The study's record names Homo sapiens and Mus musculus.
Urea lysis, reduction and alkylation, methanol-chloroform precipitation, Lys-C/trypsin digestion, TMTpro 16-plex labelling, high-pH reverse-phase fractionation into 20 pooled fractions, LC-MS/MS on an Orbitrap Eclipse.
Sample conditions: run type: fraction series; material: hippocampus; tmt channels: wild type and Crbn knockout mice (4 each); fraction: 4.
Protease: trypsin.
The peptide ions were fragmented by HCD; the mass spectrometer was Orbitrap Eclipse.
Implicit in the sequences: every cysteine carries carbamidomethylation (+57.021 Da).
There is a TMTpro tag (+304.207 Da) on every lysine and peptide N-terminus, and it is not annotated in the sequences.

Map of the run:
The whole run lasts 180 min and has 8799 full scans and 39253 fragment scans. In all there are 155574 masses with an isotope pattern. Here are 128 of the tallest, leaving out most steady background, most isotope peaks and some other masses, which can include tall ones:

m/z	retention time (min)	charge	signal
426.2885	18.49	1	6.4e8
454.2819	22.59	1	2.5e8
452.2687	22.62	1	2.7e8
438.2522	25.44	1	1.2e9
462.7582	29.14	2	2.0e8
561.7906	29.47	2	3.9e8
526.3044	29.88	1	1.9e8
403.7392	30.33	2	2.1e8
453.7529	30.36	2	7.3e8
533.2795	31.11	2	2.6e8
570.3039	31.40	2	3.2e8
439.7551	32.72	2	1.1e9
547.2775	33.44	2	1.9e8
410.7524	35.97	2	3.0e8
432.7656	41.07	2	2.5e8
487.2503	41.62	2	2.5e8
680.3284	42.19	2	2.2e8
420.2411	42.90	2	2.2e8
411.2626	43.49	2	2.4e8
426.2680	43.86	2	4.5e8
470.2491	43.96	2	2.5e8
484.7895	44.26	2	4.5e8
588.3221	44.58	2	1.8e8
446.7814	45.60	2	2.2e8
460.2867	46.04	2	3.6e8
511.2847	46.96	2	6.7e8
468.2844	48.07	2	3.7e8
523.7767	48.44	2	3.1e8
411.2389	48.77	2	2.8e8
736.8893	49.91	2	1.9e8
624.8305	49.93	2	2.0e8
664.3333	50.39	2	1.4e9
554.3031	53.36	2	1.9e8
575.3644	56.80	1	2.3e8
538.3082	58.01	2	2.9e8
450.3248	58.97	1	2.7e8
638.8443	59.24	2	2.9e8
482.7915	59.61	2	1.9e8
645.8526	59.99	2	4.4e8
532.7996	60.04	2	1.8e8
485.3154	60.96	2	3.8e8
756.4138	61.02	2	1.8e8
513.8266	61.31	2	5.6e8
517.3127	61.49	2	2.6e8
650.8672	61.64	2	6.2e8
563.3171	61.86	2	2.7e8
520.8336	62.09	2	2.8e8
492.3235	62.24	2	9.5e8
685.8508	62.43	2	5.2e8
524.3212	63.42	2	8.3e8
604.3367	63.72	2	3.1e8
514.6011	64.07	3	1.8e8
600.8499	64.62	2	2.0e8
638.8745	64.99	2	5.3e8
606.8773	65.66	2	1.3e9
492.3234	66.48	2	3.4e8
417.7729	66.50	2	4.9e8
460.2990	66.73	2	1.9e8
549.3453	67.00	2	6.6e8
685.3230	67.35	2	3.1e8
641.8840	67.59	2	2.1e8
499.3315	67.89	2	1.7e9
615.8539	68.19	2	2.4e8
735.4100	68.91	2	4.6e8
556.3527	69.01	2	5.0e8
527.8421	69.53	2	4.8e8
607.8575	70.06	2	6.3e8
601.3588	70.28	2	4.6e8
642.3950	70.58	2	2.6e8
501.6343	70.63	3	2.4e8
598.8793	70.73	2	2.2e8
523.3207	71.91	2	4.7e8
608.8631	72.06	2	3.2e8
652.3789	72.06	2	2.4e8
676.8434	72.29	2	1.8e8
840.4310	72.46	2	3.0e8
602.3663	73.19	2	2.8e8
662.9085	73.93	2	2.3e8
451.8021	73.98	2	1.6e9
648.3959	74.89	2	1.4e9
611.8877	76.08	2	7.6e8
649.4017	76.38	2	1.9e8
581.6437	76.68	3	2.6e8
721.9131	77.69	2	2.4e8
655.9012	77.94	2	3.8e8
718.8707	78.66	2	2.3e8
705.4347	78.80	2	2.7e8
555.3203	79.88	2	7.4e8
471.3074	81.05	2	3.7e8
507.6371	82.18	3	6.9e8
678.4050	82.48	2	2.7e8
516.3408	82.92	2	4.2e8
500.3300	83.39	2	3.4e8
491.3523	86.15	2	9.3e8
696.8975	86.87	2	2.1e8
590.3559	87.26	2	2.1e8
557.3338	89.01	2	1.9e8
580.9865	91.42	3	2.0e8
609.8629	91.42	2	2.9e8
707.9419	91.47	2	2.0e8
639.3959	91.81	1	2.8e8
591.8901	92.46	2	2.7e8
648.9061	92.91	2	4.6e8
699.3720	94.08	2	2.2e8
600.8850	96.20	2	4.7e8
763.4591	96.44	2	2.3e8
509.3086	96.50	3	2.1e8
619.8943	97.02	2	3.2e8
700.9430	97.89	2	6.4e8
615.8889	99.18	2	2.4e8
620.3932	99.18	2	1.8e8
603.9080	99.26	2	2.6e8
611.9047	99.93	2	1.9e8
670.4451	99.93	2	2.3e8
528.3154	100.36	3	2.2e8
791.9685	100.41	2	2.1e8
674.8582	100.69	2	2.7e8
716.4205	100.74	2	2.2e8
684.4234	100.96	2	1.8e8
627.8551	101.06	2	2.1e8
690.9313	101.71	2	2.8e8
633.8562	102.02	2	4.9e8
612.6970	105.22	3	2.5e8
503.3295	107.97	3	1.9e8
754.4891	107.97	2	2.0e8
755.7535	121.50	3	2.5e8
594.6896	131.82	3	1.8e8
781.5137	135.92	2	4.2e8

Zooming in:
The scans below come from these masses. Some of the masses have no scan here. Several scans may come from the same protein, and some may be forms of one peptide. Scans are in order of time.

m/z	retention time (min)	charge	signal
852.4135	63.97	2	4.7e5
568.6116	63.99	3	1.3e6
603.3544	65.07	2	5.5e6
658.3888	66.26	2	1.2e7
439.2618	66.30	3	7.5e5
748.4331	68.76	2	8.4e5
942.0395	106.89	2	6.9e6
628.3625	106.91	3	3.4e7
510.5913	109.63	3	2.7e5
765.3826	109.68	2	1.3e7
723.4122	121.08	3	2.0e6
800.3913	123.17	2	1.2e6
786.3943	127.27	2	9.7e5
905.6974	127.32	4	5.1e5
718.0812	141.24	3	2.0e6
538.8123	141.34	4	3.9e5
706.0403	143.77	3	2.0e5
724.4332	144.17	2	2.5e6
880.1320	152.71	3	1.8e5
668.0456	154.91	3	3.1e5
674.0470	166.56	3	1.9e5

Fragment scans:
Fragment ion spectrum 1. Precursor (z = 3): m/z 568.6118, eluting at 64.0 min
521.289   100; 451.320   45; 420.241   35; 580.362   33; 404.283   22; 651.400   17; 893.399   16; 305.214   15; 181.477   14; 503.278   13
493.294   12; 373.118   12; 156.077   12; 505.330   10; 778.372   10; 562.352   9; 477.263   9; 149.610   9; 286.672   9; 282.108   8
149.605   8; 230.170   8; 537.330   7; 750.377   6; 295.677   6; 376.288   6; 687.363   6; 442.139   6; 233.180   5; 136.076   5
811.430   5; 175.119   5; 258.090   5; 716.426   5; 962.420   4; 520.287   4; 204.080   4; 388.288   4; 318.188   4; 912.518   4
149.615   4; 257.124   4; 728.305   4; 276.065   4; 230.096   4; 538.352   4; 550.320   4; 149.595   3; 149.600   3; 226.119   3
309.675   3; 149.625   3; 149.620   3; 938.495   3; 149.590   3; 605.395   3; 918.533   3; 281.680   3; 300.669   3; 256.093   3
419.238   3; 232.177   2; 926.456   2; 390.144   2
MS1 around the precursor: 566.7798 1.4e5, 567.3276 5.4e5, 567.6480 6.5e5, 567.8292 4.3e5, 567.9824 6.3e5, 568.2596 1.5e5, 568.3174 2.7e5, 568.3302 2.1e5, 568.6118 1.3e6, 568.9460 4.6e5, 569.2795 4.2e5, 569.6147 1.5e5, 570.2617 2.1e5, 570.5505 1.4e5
Shortlist:
1. DTPCDCAEK (almost certain, 99%)
Source protein: Ankyrin repeat and IBR domain-containing protein 1 (Ankib1, Q6ZPS6)
Peak identities: 451.320 = y1 +K, 580.362 = y2 +E, 651.400 = y3 +A, 811.430 = y4 +C, 926.456 = y5 +D, 420.241 = b1 +D, 521.289 = b2 +T, 778.372 = b4 +PC, 893.399 = b5 +D, 562.352 = y2-18, 281.680 = y2-18^2, 503.278 = b2-18, 493.294 = a2, 750.377 = a4, 230.096 = internal PC-28, 258.090 = internal PC, 276.065 = internal CD, 373.118 = internal PCD, 305.214 = cleaved tag

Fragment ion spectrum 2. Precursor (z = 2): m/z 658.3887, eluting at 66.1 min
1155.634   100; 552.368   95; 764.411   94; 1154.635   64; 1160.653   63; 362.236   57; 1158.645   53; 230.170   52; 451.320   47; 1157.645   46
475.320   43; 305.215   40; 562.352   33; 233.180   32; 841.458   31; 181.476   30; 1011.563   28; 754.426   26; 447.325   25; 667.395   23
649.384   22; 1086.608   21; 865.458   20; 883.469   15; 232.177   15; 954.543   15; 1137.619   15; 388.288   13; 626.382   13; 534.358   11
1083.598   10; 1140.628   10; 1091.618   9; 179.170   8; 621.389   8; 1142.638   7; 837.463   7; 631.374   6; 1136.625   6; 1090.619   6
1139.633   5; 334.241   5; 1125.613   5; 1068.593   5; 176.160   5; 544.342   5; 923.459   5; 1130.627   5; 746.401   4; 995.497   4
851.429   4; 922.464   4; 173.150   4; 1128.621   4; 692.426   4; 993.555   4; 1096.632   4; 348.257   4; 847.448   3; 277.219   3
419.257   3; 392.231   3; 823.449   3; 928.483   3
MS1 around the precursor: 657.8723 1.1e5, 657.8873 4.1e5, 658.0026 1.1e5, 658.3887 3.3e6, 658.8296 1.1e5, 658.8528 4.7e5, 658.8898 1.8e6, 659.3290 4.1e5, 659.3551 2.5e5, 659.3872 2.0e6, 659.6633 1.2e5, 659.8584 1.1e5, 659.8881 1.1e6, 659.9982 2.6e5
Shortlist:
1. GLSSDTK (highly likely, 90%)
Peak identities: 451.320 = y1 +K, 552.368 = y2 +T, 667.395 = y3 +D, 754.426 = y4 +S, 841.458 = y5 +S, 954.543 = y6 +L, 362.236 = b1 +G, 475.320 = b2 +L, 562.352 = b3 +S, 649.384 = b4 +S, 764.411 = b5 +D, 865.458 = b6 +T, 823.449 = y5-18, 544.342 = b3-18, 631.374 = b4-18, 746.401 = b5-18, 847.448 = b6-18, 334.241 = a1, 447.325 = a2, 534.358 = a3, 621.389 = a4, 837.463 = a6, 305.215 = cleaved tag

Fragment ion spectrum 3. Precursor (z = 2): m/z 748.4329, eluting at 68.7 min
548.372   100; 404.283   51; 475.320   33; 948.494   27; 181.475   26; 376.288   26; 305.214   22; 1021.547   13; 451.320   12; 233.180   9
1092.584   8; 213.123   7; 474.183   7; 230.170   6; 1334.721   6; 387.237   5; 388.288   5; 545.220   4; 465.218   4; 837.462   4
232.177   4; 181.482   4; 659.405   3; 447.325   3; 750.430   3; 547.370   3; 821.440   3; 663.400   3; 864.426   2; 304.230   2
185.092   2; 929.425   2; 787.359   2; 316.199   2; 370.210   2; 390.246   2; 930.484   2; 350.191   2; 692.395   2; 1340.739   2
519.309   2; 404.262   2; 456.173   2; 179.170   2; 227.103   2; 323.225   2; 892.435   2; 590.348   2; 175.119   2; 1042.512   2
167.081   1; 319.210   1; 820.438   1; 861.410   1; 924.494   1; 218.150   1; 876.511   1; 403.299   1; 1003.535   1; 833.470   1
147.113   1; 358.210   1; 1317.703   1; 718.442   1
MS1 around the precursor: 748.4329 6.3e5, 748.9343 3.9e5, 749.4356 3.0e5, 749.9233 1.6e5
Shortlist:
1. VAPSSSDPK (almost certain, 99%)
Source protein: Cap-specific mRNA (nucleoside-2'-O-)-methyltransferase 1 (Cmtr1, Q9DBC3)
Peak identities: 451.320 = y1 +K, 548.372 = y2 +P, 663.400 = y3 +D, 750.430 = y4 +S, 837.462 = y5 +S, 924.494 = y6 +S, 1021.547 = y7 +P, 1092.584 = y8 +A, 404.283 = b1 +V, 475.320 = b2 +A, 659.405 = b4 +PS, 833.470 = b6 +SS, 948.494 = b7 +D, 820.438 = y5-17, 1003.535 = y7-18, 930.484 = b7-18, 376.288 = a1, 447.325 = a2, 167.081 = internal PS-18, 185.092 = internal PS, 474.183 = internal PSSSD, 305.214 = cleaved tag

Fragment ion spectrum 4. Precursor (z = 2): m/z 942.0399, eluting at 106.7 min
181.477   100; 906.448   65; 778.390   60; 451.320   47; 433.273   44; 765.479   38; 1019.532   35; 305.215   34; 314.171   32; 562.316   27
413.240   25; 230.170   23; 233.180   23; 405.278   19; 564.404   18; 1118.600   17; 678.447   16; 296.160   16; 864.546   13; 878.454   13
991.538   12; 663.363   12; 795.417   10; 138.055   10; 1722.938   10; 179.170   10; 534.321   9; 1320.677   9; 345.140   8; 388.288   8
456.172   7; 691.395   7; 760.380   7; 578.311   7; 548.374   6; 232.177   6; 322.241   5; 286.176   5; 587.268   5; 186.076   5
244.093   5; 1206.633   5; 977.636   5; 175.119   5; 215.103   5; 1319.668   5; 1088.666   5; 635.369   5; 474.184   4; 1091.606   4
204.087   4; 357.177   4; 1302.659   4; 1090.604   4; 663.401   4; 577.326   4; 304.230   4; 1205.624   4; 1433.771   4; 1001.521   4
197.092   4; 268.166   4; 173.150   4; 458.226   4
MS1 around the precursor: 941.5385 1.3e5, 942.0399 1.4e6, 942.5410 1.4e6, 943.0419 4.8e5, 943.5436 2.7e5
Shortlist:
1. QETDQLVSNLK (almost certain, 99%)
Source protein: Unconventional myosin-Va (Myo5a, Q99104)
Peak identities: 451.320 = y1 +K, 564.404 = y2 +L, 678.447 = y3 +N, 765.479 = y4 +S, 864.546 = y5 +V, 977.636 = y6 +L, 433.273 = b1 +Q, 562.316 = b2 +E, 663.363 = b3 +T, 778.390 = b4 +D, 906.448 = b5 +Q, 1019.532 = b6 +L, 1118.600 = b7 +V, 1205.624 = b8 +S, 1319.668 = b9 +N, 1088.666 = y7-17, 1433.771 = y10-17, 760.380 = b4-18, 1001.521 = b6-18, 1302.659 = b9-17, 405.278 = a1, 534.321 = a2, 635.369 = a3, 878.454 = a5, 991.538 = a6, 1090.604 = a7, 244.093 = internal DQ, 345.140 = internal TDQ, 357.177 = internal DQL, 458.226 = internal TDQL, 474.184 = internal ETDQ, 305.215 = cleaved tag, 1091.606 = a7 13C, 1206.633 = b8 13C

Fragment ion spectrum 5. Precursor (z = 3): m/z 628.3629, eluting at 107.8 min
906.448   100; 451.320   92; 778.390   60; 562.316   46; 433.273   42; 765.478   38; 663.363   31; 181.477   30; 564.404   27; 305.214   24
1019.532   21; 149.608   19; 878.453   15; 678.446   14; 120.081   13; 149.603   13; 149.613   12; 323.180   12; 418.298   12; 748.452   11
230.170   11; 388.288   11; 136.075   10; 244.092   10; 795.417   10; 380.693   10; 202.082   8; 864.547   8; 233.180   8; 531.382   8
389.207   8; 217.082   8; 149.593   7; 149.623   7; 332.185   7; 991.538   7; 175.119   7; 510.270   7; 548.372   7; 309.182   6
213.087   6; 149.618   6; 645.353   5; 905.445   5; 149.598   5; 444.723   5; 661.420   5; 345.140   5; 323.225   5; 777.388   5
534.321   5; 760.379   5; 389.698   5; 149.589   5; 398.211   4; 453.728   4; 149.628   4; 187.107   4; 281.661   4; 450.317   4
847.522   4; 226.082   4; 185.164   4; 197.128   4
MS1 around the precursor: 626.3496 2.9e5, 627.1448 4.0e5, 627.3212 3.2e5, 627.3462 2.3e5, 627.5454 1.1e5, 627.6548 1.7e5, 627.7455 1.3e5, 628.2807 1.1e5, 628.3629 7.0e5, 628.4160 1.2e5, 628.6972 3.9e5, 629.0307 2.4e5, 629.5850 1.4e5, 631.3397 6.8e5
Same neutral mass as scan 4, in a different charge state. The peaks in common include scan 4's b4, b5, b6, y1, y2, y3, y4 and y5.
Shortlist:
1. QETDQLVSNLK (almost certain, 99%)
Source protein: Unconventional myosin-Va (Myo5a, Q99104)
Peak identities: 451.320 = y1 +K, 564.404 = y2 +L, 678.446 = y3 +N, 765.478 = y4 +S, 864.547 = y5 +V, 433.273 = b1 +Q, 562.316 = b2 +E, 663.363 = b3 +T, 778.390 = b4 +D, 906.448 = b5 +Q, 1019.532 = b6 +L, 661.420 = y3-17, 748.452 = y4-17, 847.522 = y5-17, 645.353 = b3-18, 760.379 = b4-18, 534.321 = a2, 878.453 = a5, 991.538 = a6, 187.107 = internal VS, 202.082 = internal SN, 217.082 = internal TD, 244.092 = internal DQ, 345.140 = internal TDQ, 305.214 = cleaved tag

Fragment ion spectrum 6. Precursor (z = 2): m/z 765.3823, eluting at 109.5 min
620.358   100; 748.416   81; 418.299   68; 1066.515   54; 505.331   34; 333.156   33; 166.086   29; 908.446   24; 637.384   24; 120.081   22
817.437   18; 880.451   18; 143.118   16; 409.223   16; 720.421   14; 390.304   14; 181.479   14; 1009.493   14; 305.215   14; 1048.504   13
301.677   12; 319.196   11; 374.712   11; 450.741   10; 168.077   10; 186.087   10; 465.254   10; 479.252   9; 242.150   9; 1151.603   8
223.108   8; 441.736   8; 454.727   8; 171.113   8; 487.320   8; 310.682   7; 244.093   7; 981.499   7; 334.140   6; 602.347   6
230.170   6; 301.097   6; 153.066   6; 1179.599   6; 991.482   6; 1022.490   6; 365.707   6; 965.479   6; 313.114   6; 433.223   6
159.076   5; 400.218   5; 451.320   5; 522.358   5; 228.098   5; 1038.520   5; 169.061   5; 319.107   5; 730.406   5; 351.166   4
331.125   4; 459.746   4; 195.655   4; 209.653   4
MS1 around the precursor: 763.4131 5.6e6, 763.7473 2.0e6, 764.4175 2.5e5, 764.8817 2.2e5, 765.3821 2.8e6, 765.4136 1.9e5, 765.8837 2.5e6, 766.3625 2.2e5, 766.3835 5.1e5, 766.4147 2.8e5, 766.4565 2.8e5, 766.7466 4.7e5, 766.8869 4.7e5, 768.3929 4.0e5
Shortlist:
1. LSDQCTGLQGF (almost certain, 99%)
Source protein: Tubulin alpha-4A chain (Tuba4a, P68368)
Peak identities: 166.086 = y1 +F, 223.108 = y2 +G, 351.166 = y3 +Q, 418.299 = b1 +L, 505.331 = b2 +S, 620.358 = b3 +D, 748.416 = b4 +Q, 908.446 = b5 +C, 1009.493 = b6 +T, 1066.515 = b7 +G, 1179.599 = b8 +L, 333.156 = y3-18, 334.140 = y3-17, 487.320 = b2-18, 602.347 = b3-18, 730.406 = b4-18, 991.482 = b6-18, 1048.504 = b7-18, 390.304 = a1, 720.421 = a4, 880.451 = a5, 981.499 = a6, 1038.520 = a7, 1151.603 = a8, 143.118 = internal GL-28, 159.076 = internal TG, 171.113 = internal GL, 186.087 = internal QG, 242.150 = internal LQ, 244.093 = internal DQ, 301.097 = internal CTG-18, 313.114 = internal SDQ-18, 319.107 = internal CTG, 331.125 = internal SDQ, 400.218 = internal TGLQ, 120.081 = imm. F, 305.215 = cleaved tag

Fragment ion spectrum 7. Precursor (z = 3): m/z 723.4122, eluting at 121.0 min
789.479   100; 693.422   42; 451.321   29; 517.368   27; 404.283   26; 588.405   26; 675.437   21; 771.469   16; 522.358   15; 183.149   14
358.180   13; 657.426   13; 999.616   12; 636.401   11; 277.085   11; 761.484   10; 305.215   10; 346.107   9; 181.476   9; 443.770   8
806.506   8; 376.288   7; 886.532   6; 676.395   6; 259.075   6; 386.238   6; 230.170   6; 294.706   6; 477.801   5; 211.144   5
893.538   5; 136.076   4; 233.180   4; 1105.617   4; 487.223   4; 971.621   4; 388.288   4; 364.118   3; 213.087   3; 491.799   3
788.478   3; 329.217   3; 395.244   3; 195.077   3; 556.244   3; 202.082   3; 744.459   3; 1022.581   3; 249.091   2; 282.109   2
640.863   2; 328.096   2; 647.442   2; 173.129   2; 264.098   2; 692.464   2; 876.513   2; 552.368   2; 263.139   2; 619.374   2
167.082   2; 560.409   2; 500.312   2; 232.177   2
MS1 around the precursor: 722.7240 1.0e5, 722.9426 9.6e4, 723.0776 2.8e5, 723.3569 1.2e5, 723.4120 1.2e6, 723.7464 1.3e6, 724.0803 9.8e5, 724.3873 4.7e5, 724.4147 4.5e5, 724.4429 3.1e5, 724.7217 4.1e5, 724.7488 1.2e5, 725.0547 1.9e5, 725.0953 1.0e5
Shortlist:
1. VLASNPIM[+15.9949]ESIGNAK (almost certain, 99%)
Source protein: Unconventional myosin-Va (Myo5a, Q99104)
Peak identities: 451.321 = y1 +K, 522.358 = y2 +A, 636.401 = y3 +N, 693.422 = y4 +G, 806.506 = y5 +I, 893.538 = y6 +S, 1022.581 = y7 +E, 404.283 = b1 +V, 517.368 = b2 +L, 588.405 = b3 +A, 675.437 = b4 +S, 789.479 = b5 +N, 886.532 = b6 +P, 999.616 = b7 +I, 619.374 = y3-17, 676.395 = y4-17, 395.244 = y5-17^2, 876.513 = y6-17, 1105.617 = y8-64, 657.426 = b4-18, 771.469 = b5-18, 376.288 = a1, 560.409 = a3, 647.442 = a4, 761.484 = a5, 971.621 = a7, 183.149 = internal PI-28, 202.082 = internal SN, 211.144 = internal PI, 249.091 = internal M[+15.9949]E-28, 259.075 = internal M[+15.9949]E-18, 277.085 = internal M[+15.9949]E, 346.107 = internal M[+15.9949]ES-18, 358.180 = internal PIM[+15.9949], 364.118 = internal M[+15.9949]ES, 487.223 = internal PIM[+15.9949]E, 305.215 = cleaved tag

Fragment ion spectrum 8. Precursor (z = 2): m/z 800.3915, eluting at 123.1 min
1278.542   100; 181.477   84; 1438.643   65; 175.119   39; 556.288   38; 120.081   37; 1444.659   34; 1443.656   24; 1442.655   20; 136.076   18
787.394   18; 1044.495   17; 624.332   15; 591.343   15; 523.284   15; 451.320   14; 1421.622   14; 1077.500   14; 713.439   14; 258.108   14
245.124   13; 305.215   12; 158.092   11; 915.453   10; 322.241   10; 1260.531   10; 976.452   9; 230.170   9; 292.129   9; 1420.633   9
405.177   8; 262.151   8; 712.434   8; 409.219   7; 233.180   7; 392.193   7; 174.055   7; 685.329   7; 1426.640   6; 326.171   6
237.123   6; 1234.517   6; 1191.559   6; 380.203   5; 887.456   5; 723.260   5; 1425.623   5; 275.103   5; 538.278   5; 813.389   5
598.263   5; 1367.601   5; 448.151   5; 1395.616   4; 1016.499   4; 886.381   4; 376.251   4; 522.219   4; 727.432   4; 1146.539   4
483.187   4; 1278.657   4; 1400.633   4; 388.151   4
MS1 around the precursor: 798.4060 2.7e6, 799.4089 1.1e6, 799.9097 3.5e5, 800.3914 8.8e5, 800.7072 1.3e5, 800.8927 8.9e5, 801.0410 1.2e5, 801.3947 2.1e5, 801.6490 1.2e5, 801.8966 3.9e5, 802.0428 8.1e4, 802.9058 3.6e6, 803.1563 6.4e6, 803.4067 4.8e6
Shortlist:
1. W[+31.9898]TYQEFFSR (highly likely, 90%)
Source protein: Unconventional myosin-Va (Myo5a, Q99104)
Peak identities: 175.119 = y1 +R, 262.151 = y2 +S, 409.219 = y3 +F, 556.288 = y4 +F, 685.329 = y5 +E, 813.389 = y6 +Q, 976.452 = y7 +Y, 1077.500 = y8 +T, 523.284 = b1 +W[+31.9898], 624.332 = b2 +T, 787.394 = b3 +Y, 915.453 = b4 +Q, 1044.495 = b5 +E, 1191.559 = b6 +F, 158.092 = y1-17, 245.124 = y2-17, 392.193 = y3-17, 538.278 = y4-18, 887.456 = a4, 1016.499 = a5, 405.177 = internal QEF, 522.219 = internal TYQE, 120.081 = imm. F, 136.076 = imm. Y, 305.215 = cleaved tag

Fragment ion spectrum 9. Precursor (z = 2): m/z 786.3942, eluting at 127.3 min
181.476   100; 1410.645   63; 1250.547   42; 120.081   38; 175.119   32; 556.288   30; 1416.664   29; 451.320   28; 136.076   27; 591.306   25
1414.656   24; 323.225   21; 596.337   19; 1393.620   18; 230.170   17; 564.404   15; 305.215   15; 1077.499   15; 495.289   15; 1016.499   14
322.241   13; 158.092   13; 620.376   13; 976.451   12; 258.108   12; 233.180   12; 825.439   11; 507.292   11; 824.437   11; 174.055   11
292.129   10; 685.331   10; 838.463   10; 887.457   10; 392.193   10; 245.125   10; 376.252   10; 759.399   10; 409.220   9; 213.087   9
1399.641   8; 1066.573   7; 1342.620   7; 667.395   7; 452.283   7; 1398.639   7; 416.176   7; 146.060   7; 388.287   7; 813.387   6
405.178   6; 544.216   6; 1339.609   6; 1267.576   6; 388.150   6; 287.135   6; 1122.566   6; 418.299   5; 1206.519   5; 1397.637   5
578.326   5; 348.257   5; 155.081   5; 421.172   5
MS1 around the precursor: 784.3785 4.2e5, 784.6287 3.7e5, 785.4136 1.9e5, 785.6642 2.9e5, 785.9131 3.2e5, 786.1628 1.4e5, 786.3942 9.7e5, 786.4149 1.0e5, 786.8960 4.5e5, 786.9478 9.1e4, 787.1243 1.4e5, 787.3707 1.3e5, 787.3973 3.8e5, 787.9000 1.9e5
Against scan 8, this peptide measures about 27.99 Da lighter. The peaks in common include that scan's y1, y3, y4, y5, y6, y7 and y8. Shifted by that mass: scan 8's b1 to 495.289, b2 to 596.337, b3 to 759.399, b4 to 887.457, b5 to 1016.499.
Shortlist:
1. W[+3.9949]TYQEFFSR (highly likely, 90%)
Source protein: Unconventional myosin-Va (Myo5a, Q99104)
Peak identities: 175.119 = y1 +R, 409.220 = y3 +FS, 556.288 = y4 +F, 685.331 = y5 +E, 813.387 = y6 +Q, 976.451 = y7 +Y, 1077.499 = y8 +T, 495.289 = b1 +W[+3.9949], 596.337 = b2 +T, 759.399 = b3 +Y, 887.457 = b4 +Q, 1016.499 = b5 +E, 158.092 = y1-17, 245.125 = y2-17, 392.193 = y3-17, 578.326 = b2-18, 405.178 = internal QEF, 421.172 = internal YQE, 120.081 = imm. F, 136.076 = imm. Y, 305.215 = cleaved tag

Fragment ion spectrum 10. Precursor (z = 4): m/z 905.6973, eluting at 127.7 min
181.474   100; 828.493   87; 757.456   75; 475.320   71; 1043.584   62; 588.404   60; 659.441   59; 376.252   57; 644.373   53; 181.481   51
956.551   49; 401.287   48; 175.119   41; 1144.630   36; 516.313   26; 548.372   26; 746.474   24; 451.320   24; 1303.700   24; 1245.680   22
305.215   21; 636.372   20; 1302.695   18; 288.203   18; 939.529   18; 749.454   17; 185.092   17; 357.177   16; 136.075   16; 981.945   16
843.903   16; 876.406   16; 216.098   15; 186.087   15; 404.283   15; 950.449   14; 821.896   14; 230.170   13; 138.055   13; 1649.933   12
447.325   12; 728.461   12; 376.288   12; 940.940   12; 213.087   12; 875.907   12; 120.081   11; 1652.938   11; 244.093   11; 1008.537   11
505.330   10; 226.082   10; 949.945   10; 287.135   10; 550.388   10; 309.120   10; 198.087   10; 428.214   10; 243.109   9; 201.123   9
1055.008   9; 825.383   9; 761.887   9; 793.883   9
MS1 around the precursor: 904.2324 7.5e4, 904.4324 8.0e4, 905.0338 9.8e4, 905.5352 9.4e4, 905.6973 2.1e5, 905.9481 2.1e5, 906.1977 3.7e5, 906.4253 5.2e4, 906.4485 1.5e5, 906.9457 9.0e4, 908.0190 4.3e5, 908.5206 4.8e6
Shortlist:
1. AVLASM[+15.9949]DNENM[+15.9949]HTPDIGGQGTTSQAIQDIIR (almost certain, 99%)
Source protein: Isocitrate dehydrogenase [NAD] subunit gamma 1, mitochondrial (Idh3g, P70404)
Peak identities: 175.119 = y1 +R, 288.203 = y2 +I, 401.287 = y3 +I, 516.313 = y4 +D, 644.373 = y5 +Q, 757.456 = y6 +I, 828.493 = y7 +A, 956.551 = y8 +Q, 1043.584 = y9 +S, 1144.630 = y10 +T, 1245.680 = y11 +T, 1302.695 = y12 +G, 376.252 = b1 +A, 475.320 = b2 +V, 588.404 = b3 +L, 659.441 = b4 +A, 746.474 = b5 +S, 1008.537 = b7 +M[+15.9949]D, 825.383 = b12^2, 875.907 = b13^2 +T, 981.945 = b15^2 +PD, 939.529 = y8-17, 728.461 = b5-18, 447.325 = a2, 185.092 = internal PD-28, 186.087 = internal GQ, 198.087 = internal SQ-18, 213.087 = internal PD, 216.098 = internal SQ, 226.082 = internal NE-18, 243.109 = internal GGQ, 244.093 = internal NE, 287.135 = internal QGT, 357.177 = internal IQD, 428.214 = internal AIQD, 305.215 = cleaved tag, 876.406 = b13^2 13C, 1303.700 = y12 13C

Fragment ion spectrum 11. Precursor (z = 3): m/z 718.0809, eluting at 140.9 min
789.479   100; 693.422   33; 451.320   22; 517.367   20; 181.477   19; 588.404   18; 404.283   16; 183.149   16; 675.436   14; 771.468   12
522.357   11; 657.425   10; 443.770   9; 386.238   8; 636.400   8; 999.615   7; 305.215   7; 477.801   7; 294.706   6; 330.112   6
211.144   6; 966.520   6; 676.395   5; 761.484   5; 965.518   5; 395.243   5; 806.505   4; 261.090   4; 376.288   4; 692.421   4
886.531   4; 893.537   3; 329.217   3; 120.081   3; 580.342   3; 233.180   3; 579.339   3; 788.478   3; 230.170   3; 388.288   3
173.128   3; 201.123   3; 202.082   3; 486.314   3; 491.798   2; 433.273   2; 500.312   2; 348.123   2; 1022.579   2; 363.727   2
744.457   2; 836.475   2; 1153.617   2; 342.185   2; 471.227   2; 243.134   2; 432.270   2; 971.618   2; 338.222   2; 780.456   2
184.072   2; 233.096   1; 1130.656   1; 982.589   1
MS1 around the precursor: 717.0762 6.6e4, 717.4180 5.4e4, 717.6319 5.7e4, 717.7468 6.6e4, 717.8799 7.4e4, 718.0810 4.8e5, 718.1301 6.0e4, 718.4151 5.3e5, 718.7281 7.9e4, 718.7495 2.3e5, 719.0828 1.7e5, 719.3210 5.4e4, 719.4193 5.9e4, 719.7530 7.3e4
Relative to scan 7, this peptide measures about 15.99 Da lighter. Recurring here: scan 7's b7, y1, y2, y3, y4, y5, y6 and y7.
Shortlist:
1. VLASNPIMESIGNAK (almost certain, 99%)
Source protein: Unconventional myosin-Va (Myo5a, Q99104)
Peak identities: 451.320 = y1 +K, 522.357 = y2 +A, 636.400 = y3 +N, 693.422 = y4 +G, 806.505 = y5 +I, 893.537 = y6 +S, 1022.579 = y7 +E, 1153.617 = y8 +M, 404.283 = b1 +V, 517.367 = b2 +L, 588.404 = b3 +A, 675.436 = b4 +S, 789.479 = b5 +N, 886.531 = b6 +P, 999.615 = b7 +I, 1130.656 = b8 +M, 676.395 = y4-17, 395.243 = y5-17^2, 657.425 = b4-18, 771.468 = b5-18, 982.589 = b7-17, 376.288 = a1, 761.484 = a5, 971.618 = a7, 173.128 = internal SI-28, 183.149 = internal PI-28, 184.072 = internal SN-18, 201.123 = internal SI, 202.082 = internal SN, 211.144 = internal PI, 233.096 = internal ME-28, 261.090 = internal ME, 330.112 = internal MES-18, 342.185 = internal PIM, 348.123 = internal MES, 471.227 = internal PIME, 305.215 = cleaved tag

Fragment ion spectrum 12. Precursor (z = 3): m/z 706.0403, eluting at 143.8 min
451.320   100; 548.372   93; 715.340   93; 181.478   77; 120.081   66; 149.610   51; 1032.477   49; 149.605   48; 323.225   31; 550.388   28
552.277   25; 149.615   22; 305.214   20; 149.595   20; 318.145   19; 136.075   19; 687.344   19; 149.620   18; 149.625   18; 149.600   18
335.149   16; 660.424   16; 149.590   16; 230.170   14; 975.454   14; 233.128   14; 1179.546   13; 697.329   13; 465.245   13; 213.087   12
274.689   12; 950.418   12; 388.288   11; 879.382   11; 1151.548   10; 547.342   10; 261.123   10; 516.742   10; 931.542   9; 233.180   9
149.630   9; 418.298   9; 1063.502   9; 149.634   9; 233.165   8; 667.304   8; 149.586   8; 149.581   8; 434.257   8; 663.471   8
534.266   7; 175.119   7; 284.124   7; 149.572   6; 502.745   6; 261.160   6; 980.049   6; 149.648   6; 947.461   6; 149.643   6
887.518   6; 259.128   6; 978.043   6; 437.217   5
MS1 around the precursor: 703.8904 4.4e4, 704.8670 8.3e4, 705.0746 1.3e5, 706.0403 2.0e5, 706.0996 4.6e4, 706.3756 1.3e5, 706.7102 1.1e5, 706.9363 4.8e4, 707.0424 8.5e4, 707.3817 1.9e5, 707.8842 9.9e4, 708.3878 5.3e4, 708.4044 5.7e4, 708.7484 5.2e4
Shortlist:
1. CSYPYGFFLEPK (almost certain, 99%)
Source protein: Ankyrin repeat and IBR domain-containing protein 1 (Ankib1, Q6ZPS6)
Peak identities: 451.320 = y1 +K, 548.372 = y2 +P, 274.689 = y2^2, 465.245 = b1 +C, 552.277 = b2 +S, 715.340 = b3 +Y, 975.454 = b5 +PY, 1032.477 = b6 +G, 1179.546 = b7 +F, 534.266 = b2-18, 697.329 = b3-18, 687.344 = a3, 947.461 = a5, 1151.548 = a7, 233.128 = internal YP-28, 233.165 = internal FL-28, 261.123 = internal YP, 261.160 = internal FL, 318.145 = internal PYG, 120.081 = imm. F, 136.075 = imm. Y, 305.214 = cleaved tag

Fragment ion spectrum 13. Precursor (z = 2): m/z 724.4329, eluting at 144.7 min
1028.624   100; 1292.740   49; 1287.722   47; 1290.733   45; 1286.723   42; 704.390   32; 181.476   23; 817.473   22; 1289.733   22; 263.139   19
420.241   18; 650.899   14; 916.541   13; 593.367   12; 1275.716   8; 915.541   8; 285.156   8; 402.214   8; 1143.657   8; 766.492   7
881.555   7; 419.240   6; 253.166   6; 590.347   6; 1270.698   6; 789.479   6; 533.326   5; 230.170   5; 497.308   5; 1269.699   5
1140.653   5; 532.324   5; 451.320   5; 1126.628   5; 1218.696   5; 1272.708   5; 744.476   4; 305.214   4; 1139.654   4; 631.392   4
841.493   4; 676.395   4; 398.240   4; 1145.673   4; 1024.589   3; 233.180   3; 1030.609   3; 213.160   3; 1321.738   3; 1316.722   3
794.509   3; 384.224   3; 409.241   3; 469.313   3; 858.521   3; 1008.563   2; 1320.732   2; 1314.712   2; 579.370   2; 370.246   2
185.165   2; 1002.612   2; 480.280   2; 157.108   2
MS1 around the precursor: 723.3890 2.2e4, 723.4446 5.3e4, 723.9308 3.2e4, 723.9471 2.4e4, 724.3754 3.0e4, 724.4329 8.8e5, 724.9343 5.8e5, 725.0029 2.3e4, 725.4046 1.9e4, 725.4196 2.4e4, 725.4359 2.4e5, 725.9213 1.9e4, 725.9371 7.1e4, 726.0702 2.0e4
Shortlist:
1. DLGNLVLRPF (almost certain, 99%)
Source protein: Tetratricopeptide repeat protein 1 (Ttc1, Q91Z38)
Peak identities: 263.139 = y2 +PF, 419.240 = y3 +R, 532.324 = y4 +L, 631.392 = y5 +V, 744.476 = y6 +L, 858.521 = y7 +N, 915.541 = y8 +G, 1028.624 = y9 +L, 420.241 = b1 +D, 533.326 = b2 +L, 590.347 = b3 +G, 704.390 = b4 +N, 817.473 = b5 +L, 916.541 = b6 +V, 593.367 = b8^2 +LR, 402.214 = y3-17, 841.493 = y7-17, 676.395 = a4, 789.479 = a5, 285.156 = internal LGN, 384.224 = internal GNLV, 398.240 = internal LGNL, 305.214 = cleaved tag

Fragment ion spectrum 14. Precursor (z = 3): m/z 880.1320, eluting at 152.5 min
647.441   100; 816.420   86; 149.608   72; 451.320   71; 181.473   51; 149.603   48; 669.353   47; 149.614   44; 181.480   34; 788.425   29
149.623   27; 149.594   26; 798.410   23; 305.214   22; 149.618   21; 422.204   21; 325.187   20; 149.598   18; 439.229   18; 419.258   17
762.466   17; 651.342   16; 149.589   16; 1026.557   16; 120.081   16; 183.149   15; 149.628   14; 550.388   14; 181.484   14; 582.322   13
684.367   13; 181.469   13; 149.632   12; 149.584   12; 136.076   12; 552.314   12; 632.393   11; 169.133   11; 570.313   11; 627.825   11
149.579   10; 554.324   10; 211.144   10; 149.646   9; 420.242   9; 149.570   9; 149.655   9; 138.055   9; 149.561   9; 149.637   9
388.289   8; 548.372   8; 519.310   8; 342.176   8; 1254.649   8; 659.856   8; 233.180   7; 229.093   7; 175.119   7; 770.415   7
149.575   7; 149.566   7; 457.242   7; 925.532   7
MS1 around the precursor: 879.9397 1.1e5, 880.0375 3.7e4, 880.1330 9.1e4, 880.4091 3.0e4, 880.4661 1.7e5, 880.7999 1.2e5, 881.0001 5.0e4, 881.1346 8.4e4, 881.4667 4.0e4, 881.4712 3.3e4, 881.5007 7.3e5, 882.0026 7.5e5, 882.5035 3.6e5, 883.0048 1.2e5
Shortlist:
1. NYSFPLNNLVCSYDPVK (almost certain, 99%)
Source protein: Deubiquitinating protein VCPIP1 (Vcpip1, Q8CDG3)
Peak identities: 451.320 = y1 +K, 550.388 = y2 +V, 647.441 = y3 +P, 762.466 = y4 +D, 925.532 = y5 +Y, 419.258 = b1 +N, 582.322 = b2 +Y, 669.353 = b3 +S, 816.420 = b4 +F, 1026.557 = b6 +PL, 1254.649 = b8 +NN, 627.825 = y8-17^2, 684.367 = y9-17^2, 651.342 = b3-18, 798.410 = b4-18, 554.324 = a2, 788.425 = a4, 325.187 = internal PLN, 342.176 = internal LNN, 439.229 = internal PLNN, 552.314 = internal PLNNL, 120.081 = imm. F, 136.076 = imm. Y, 305.214 = cleaved tag

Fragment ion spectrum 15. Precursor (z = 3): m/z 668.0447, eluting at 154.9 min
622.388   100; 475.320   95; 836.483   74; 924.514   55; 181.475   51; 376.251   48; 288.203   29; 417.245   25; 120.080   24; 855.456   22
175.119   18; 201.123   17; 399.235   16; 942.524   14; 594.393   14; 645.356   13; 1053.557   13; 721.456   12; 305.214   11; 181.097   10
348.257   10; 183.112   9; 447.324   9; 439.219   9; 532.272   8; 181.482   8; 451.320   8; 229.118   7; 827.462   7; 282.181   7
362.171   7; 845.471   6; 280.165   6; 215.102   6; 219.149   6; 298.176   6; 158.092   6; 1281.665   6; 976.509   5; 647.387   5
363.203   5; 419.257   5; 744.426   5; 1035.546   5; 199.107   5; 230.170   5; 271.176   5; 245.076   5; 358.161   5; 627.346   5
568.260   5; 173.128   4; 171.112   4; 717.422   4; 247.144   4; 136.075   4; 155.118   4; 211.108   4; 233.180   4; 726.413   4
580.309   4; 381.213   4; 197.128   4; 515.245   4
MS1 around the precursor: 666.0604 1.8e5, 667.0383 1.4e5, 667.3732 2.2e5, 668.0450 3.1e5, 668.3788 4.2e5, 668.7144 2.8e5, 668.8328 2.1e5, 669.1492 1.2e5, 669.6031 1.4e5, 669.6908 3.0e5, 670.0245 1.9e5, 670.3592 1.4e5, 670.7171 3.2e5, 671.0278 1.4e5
Shortlist:
1. AVFVDLE[-18.0106]PTVIDEIR (about even, 45%)
2. AVFVDLEPT[-18.0106]VIDEIR (about even, 45%)
The doubt is over which residue is modified.
Source protein: Tubulin alpha-4A chain (Tuba4a, P68368)
Peak identities for the leading candidate: 175.119 = y1 +R, 288.203 = y2 +I, 417.245 = y3 +E, 532.272 = y4 +D, 645.356 = y5 +I, 744.426 = y6 +V, 845.471 = y7 +T, 942.524 = y8 +P, 1053.557 = y9 +E[-18.0106], 1281.665 = y11 +DL, 376.251 = b1 +A, 475.320 = b2 +V, 622.388 = b3 +F, 721.456 = b4 +V, 836.483 = b5 +D, 158.092 = y1-17, 271.176 = y2-17, 399.235 = y3-18, 515.245 = y4-17, 627.346 = y5-18, 726.413 = y6-18, 827.462 = y7-18, 924.514 = y8-18, 1035.546 = y9-18, 348.257 = a1, 447.324 = a2, 594.393 = a3, 171.112 = internal PT-28, 173.128 = internal TV-28, 181.097 = internal PT-18, 183.112 = internal TV-18, 199.107 = internal PT, 201.123 = internal TV, 215.102 = internal VD, 219.149 = internal VF-28, 229.118 = internal DL, 245.076 = internal DE, 247.144 = internal VF, 280.165 = internal PTV-18, 298.176 = internal PTV, 358.161 = internal IDE, 362.171 = internal FVD, 439.219 = internal VDLE[-18.0106], 120.080 = imm. F, 305.214 = cleaved tag

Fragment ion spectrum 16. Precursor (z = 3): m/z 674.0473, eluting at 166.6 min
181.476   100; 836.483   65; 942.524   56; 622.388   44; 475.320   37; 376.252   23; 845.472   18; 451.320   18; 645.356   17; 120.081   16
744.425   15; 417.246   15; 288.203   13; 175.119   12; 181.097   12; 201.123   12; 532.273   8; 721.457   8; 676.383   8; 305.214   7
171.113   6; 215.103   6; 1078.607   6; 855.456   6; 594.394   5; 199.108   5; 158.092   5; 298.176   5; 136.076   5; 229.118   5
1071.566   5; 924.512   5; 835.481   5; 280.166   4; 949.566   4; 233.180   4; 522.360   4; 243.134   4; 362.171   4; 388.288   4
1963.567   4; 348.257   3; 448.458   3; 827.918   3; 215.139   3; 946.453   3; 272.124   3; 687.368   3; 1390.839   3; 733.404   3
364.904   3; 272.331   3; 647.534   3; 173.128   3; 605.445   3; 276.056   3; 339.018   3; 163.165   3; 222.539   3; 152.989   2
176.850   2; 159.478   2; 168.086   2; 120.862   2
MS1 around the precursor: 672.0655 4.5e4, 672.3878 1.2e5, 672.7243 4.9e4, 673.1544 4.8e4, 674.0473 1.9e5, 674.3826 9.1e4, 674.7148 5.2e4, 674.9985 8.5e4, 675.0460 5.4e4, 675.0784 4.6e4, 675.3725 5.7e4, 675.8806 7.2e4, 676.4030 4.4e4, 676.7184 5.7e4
Shortlist:
1. AVFVDLEPTVIDEIR (almost certain, 99%)
Source protein: Tubulin alpha-4A chain (Tuba4a, P68368)
Peak identities: 175.119 = y1 +R, 288.203 = y2 +I, 417.246 = y3 +E, 532.273 = y4 +D, 645.356 = y5 +I, 744.425 = y6 +V, 845.472 = y7 +T, 942.524 = y8 +P, 1071.566 = y9 +E, 376.252 = b1 +A, 475.320 = b2 +V, 622.388 = b3 +F, 721.457 = b4 +V, 836.483 = b5 +D, 949.566 = b6 +L, 1078.607 = b7 +E, 158.092 = y1-17, 924.512 = y8-18, 348.257 = a1, 594.394 = a3, 171.113 = internal PT-28, 173.128 = internal TV-28, 181.097 = internal PT-18, 199.108 = internal PT, 201.123 = internal TV, 215.103 = internal VD, 215.139 = internal LE-28, 229.118 = internal DL, 243.134 = internal LE, 280.166 = internal PTV-18, 298.176 = internal PTV, 362.171 = internal FVD, 120.081 = imm. F, 305.214 = cleaved tag

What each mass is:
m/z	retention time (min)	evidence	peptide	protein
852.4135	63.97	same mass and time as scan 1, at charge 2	DTPCDCAEK	Ankib1
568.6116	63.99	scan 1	DTPCDCAEK	Ankib1
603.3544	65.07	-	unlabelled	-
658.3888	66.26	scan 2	GLSSDTK	-
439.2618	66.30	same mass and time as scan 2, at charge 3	GLSSDTK	-
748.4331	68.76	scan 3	VAPSSSDPK	Cmtr1
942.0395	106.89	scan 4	QETDQLVSNLK	Myo5a
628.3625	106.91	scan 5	QETDQLVSNLK	Myo5a
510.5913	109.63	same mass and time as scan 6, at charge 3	LSDQCTGLQGF	Tuba4a
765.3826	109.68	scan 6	LSDQCTGLQGF	Tuba4a
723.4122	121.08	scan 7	VLASNPIM[+15.9949]ESIGNAK	Myo5a
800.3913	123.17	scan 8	W[+31.9898]TYQEFFSR	Myo5a
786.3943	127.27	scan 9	W[+3.9949]TYQEFFSR	Myo5a
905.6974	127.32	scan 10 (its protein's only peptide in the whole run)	AVLASM[+15.9949]DNENM[+15.9949]HTPDIGGQGTTSQAIQDIIR	Idh3g (rests on one peptide)
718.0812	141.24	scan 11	VLASNPIMESIGNAK	Myo5a
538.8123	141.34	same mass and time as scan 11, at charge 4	VLASNPIMESIGNAK	Myo5a
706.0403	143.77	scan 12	CSYPYGFFLEPK	Ankib1
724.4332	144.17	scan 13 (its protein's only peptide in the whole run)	DLGNLVLRPF	Ttc1 (rests on one peptide)
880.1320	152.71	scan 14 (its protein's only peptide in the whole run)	NYSFPLNNLVCSYDPVK	Vcpip1 (rests on one peptide)
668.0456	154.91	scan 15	AVFVDLE[-18.0106]PTVIDEIR (site uncertain)	Tuba4a
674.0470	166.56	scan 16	AVFVDLEPTVIDEIR	Tuba4a

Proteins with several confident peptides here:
- Scans 1 and 12: 2 peptides of Ankyrin repeat and IBR domain-containing protein 1 (Ankib1, Q6ZPS6). These scans cover residues 180-188 and 663-674 of its 1085 residues.
- Scans 4, 5, 7, 8, 9 and 11: 3 peptides of Unconventional myosin-Va (Myo5a, Q99104). These scans cover residues 196-210, 701-709 and 1018-1028 of its 1853 residues.
- Scans 6, 15 and 16: 2 peptides of Tubulin alpha-4A chain (Tuba4a, P68368). These scans cover residues 65-79 and 125-135 of its 448 residues.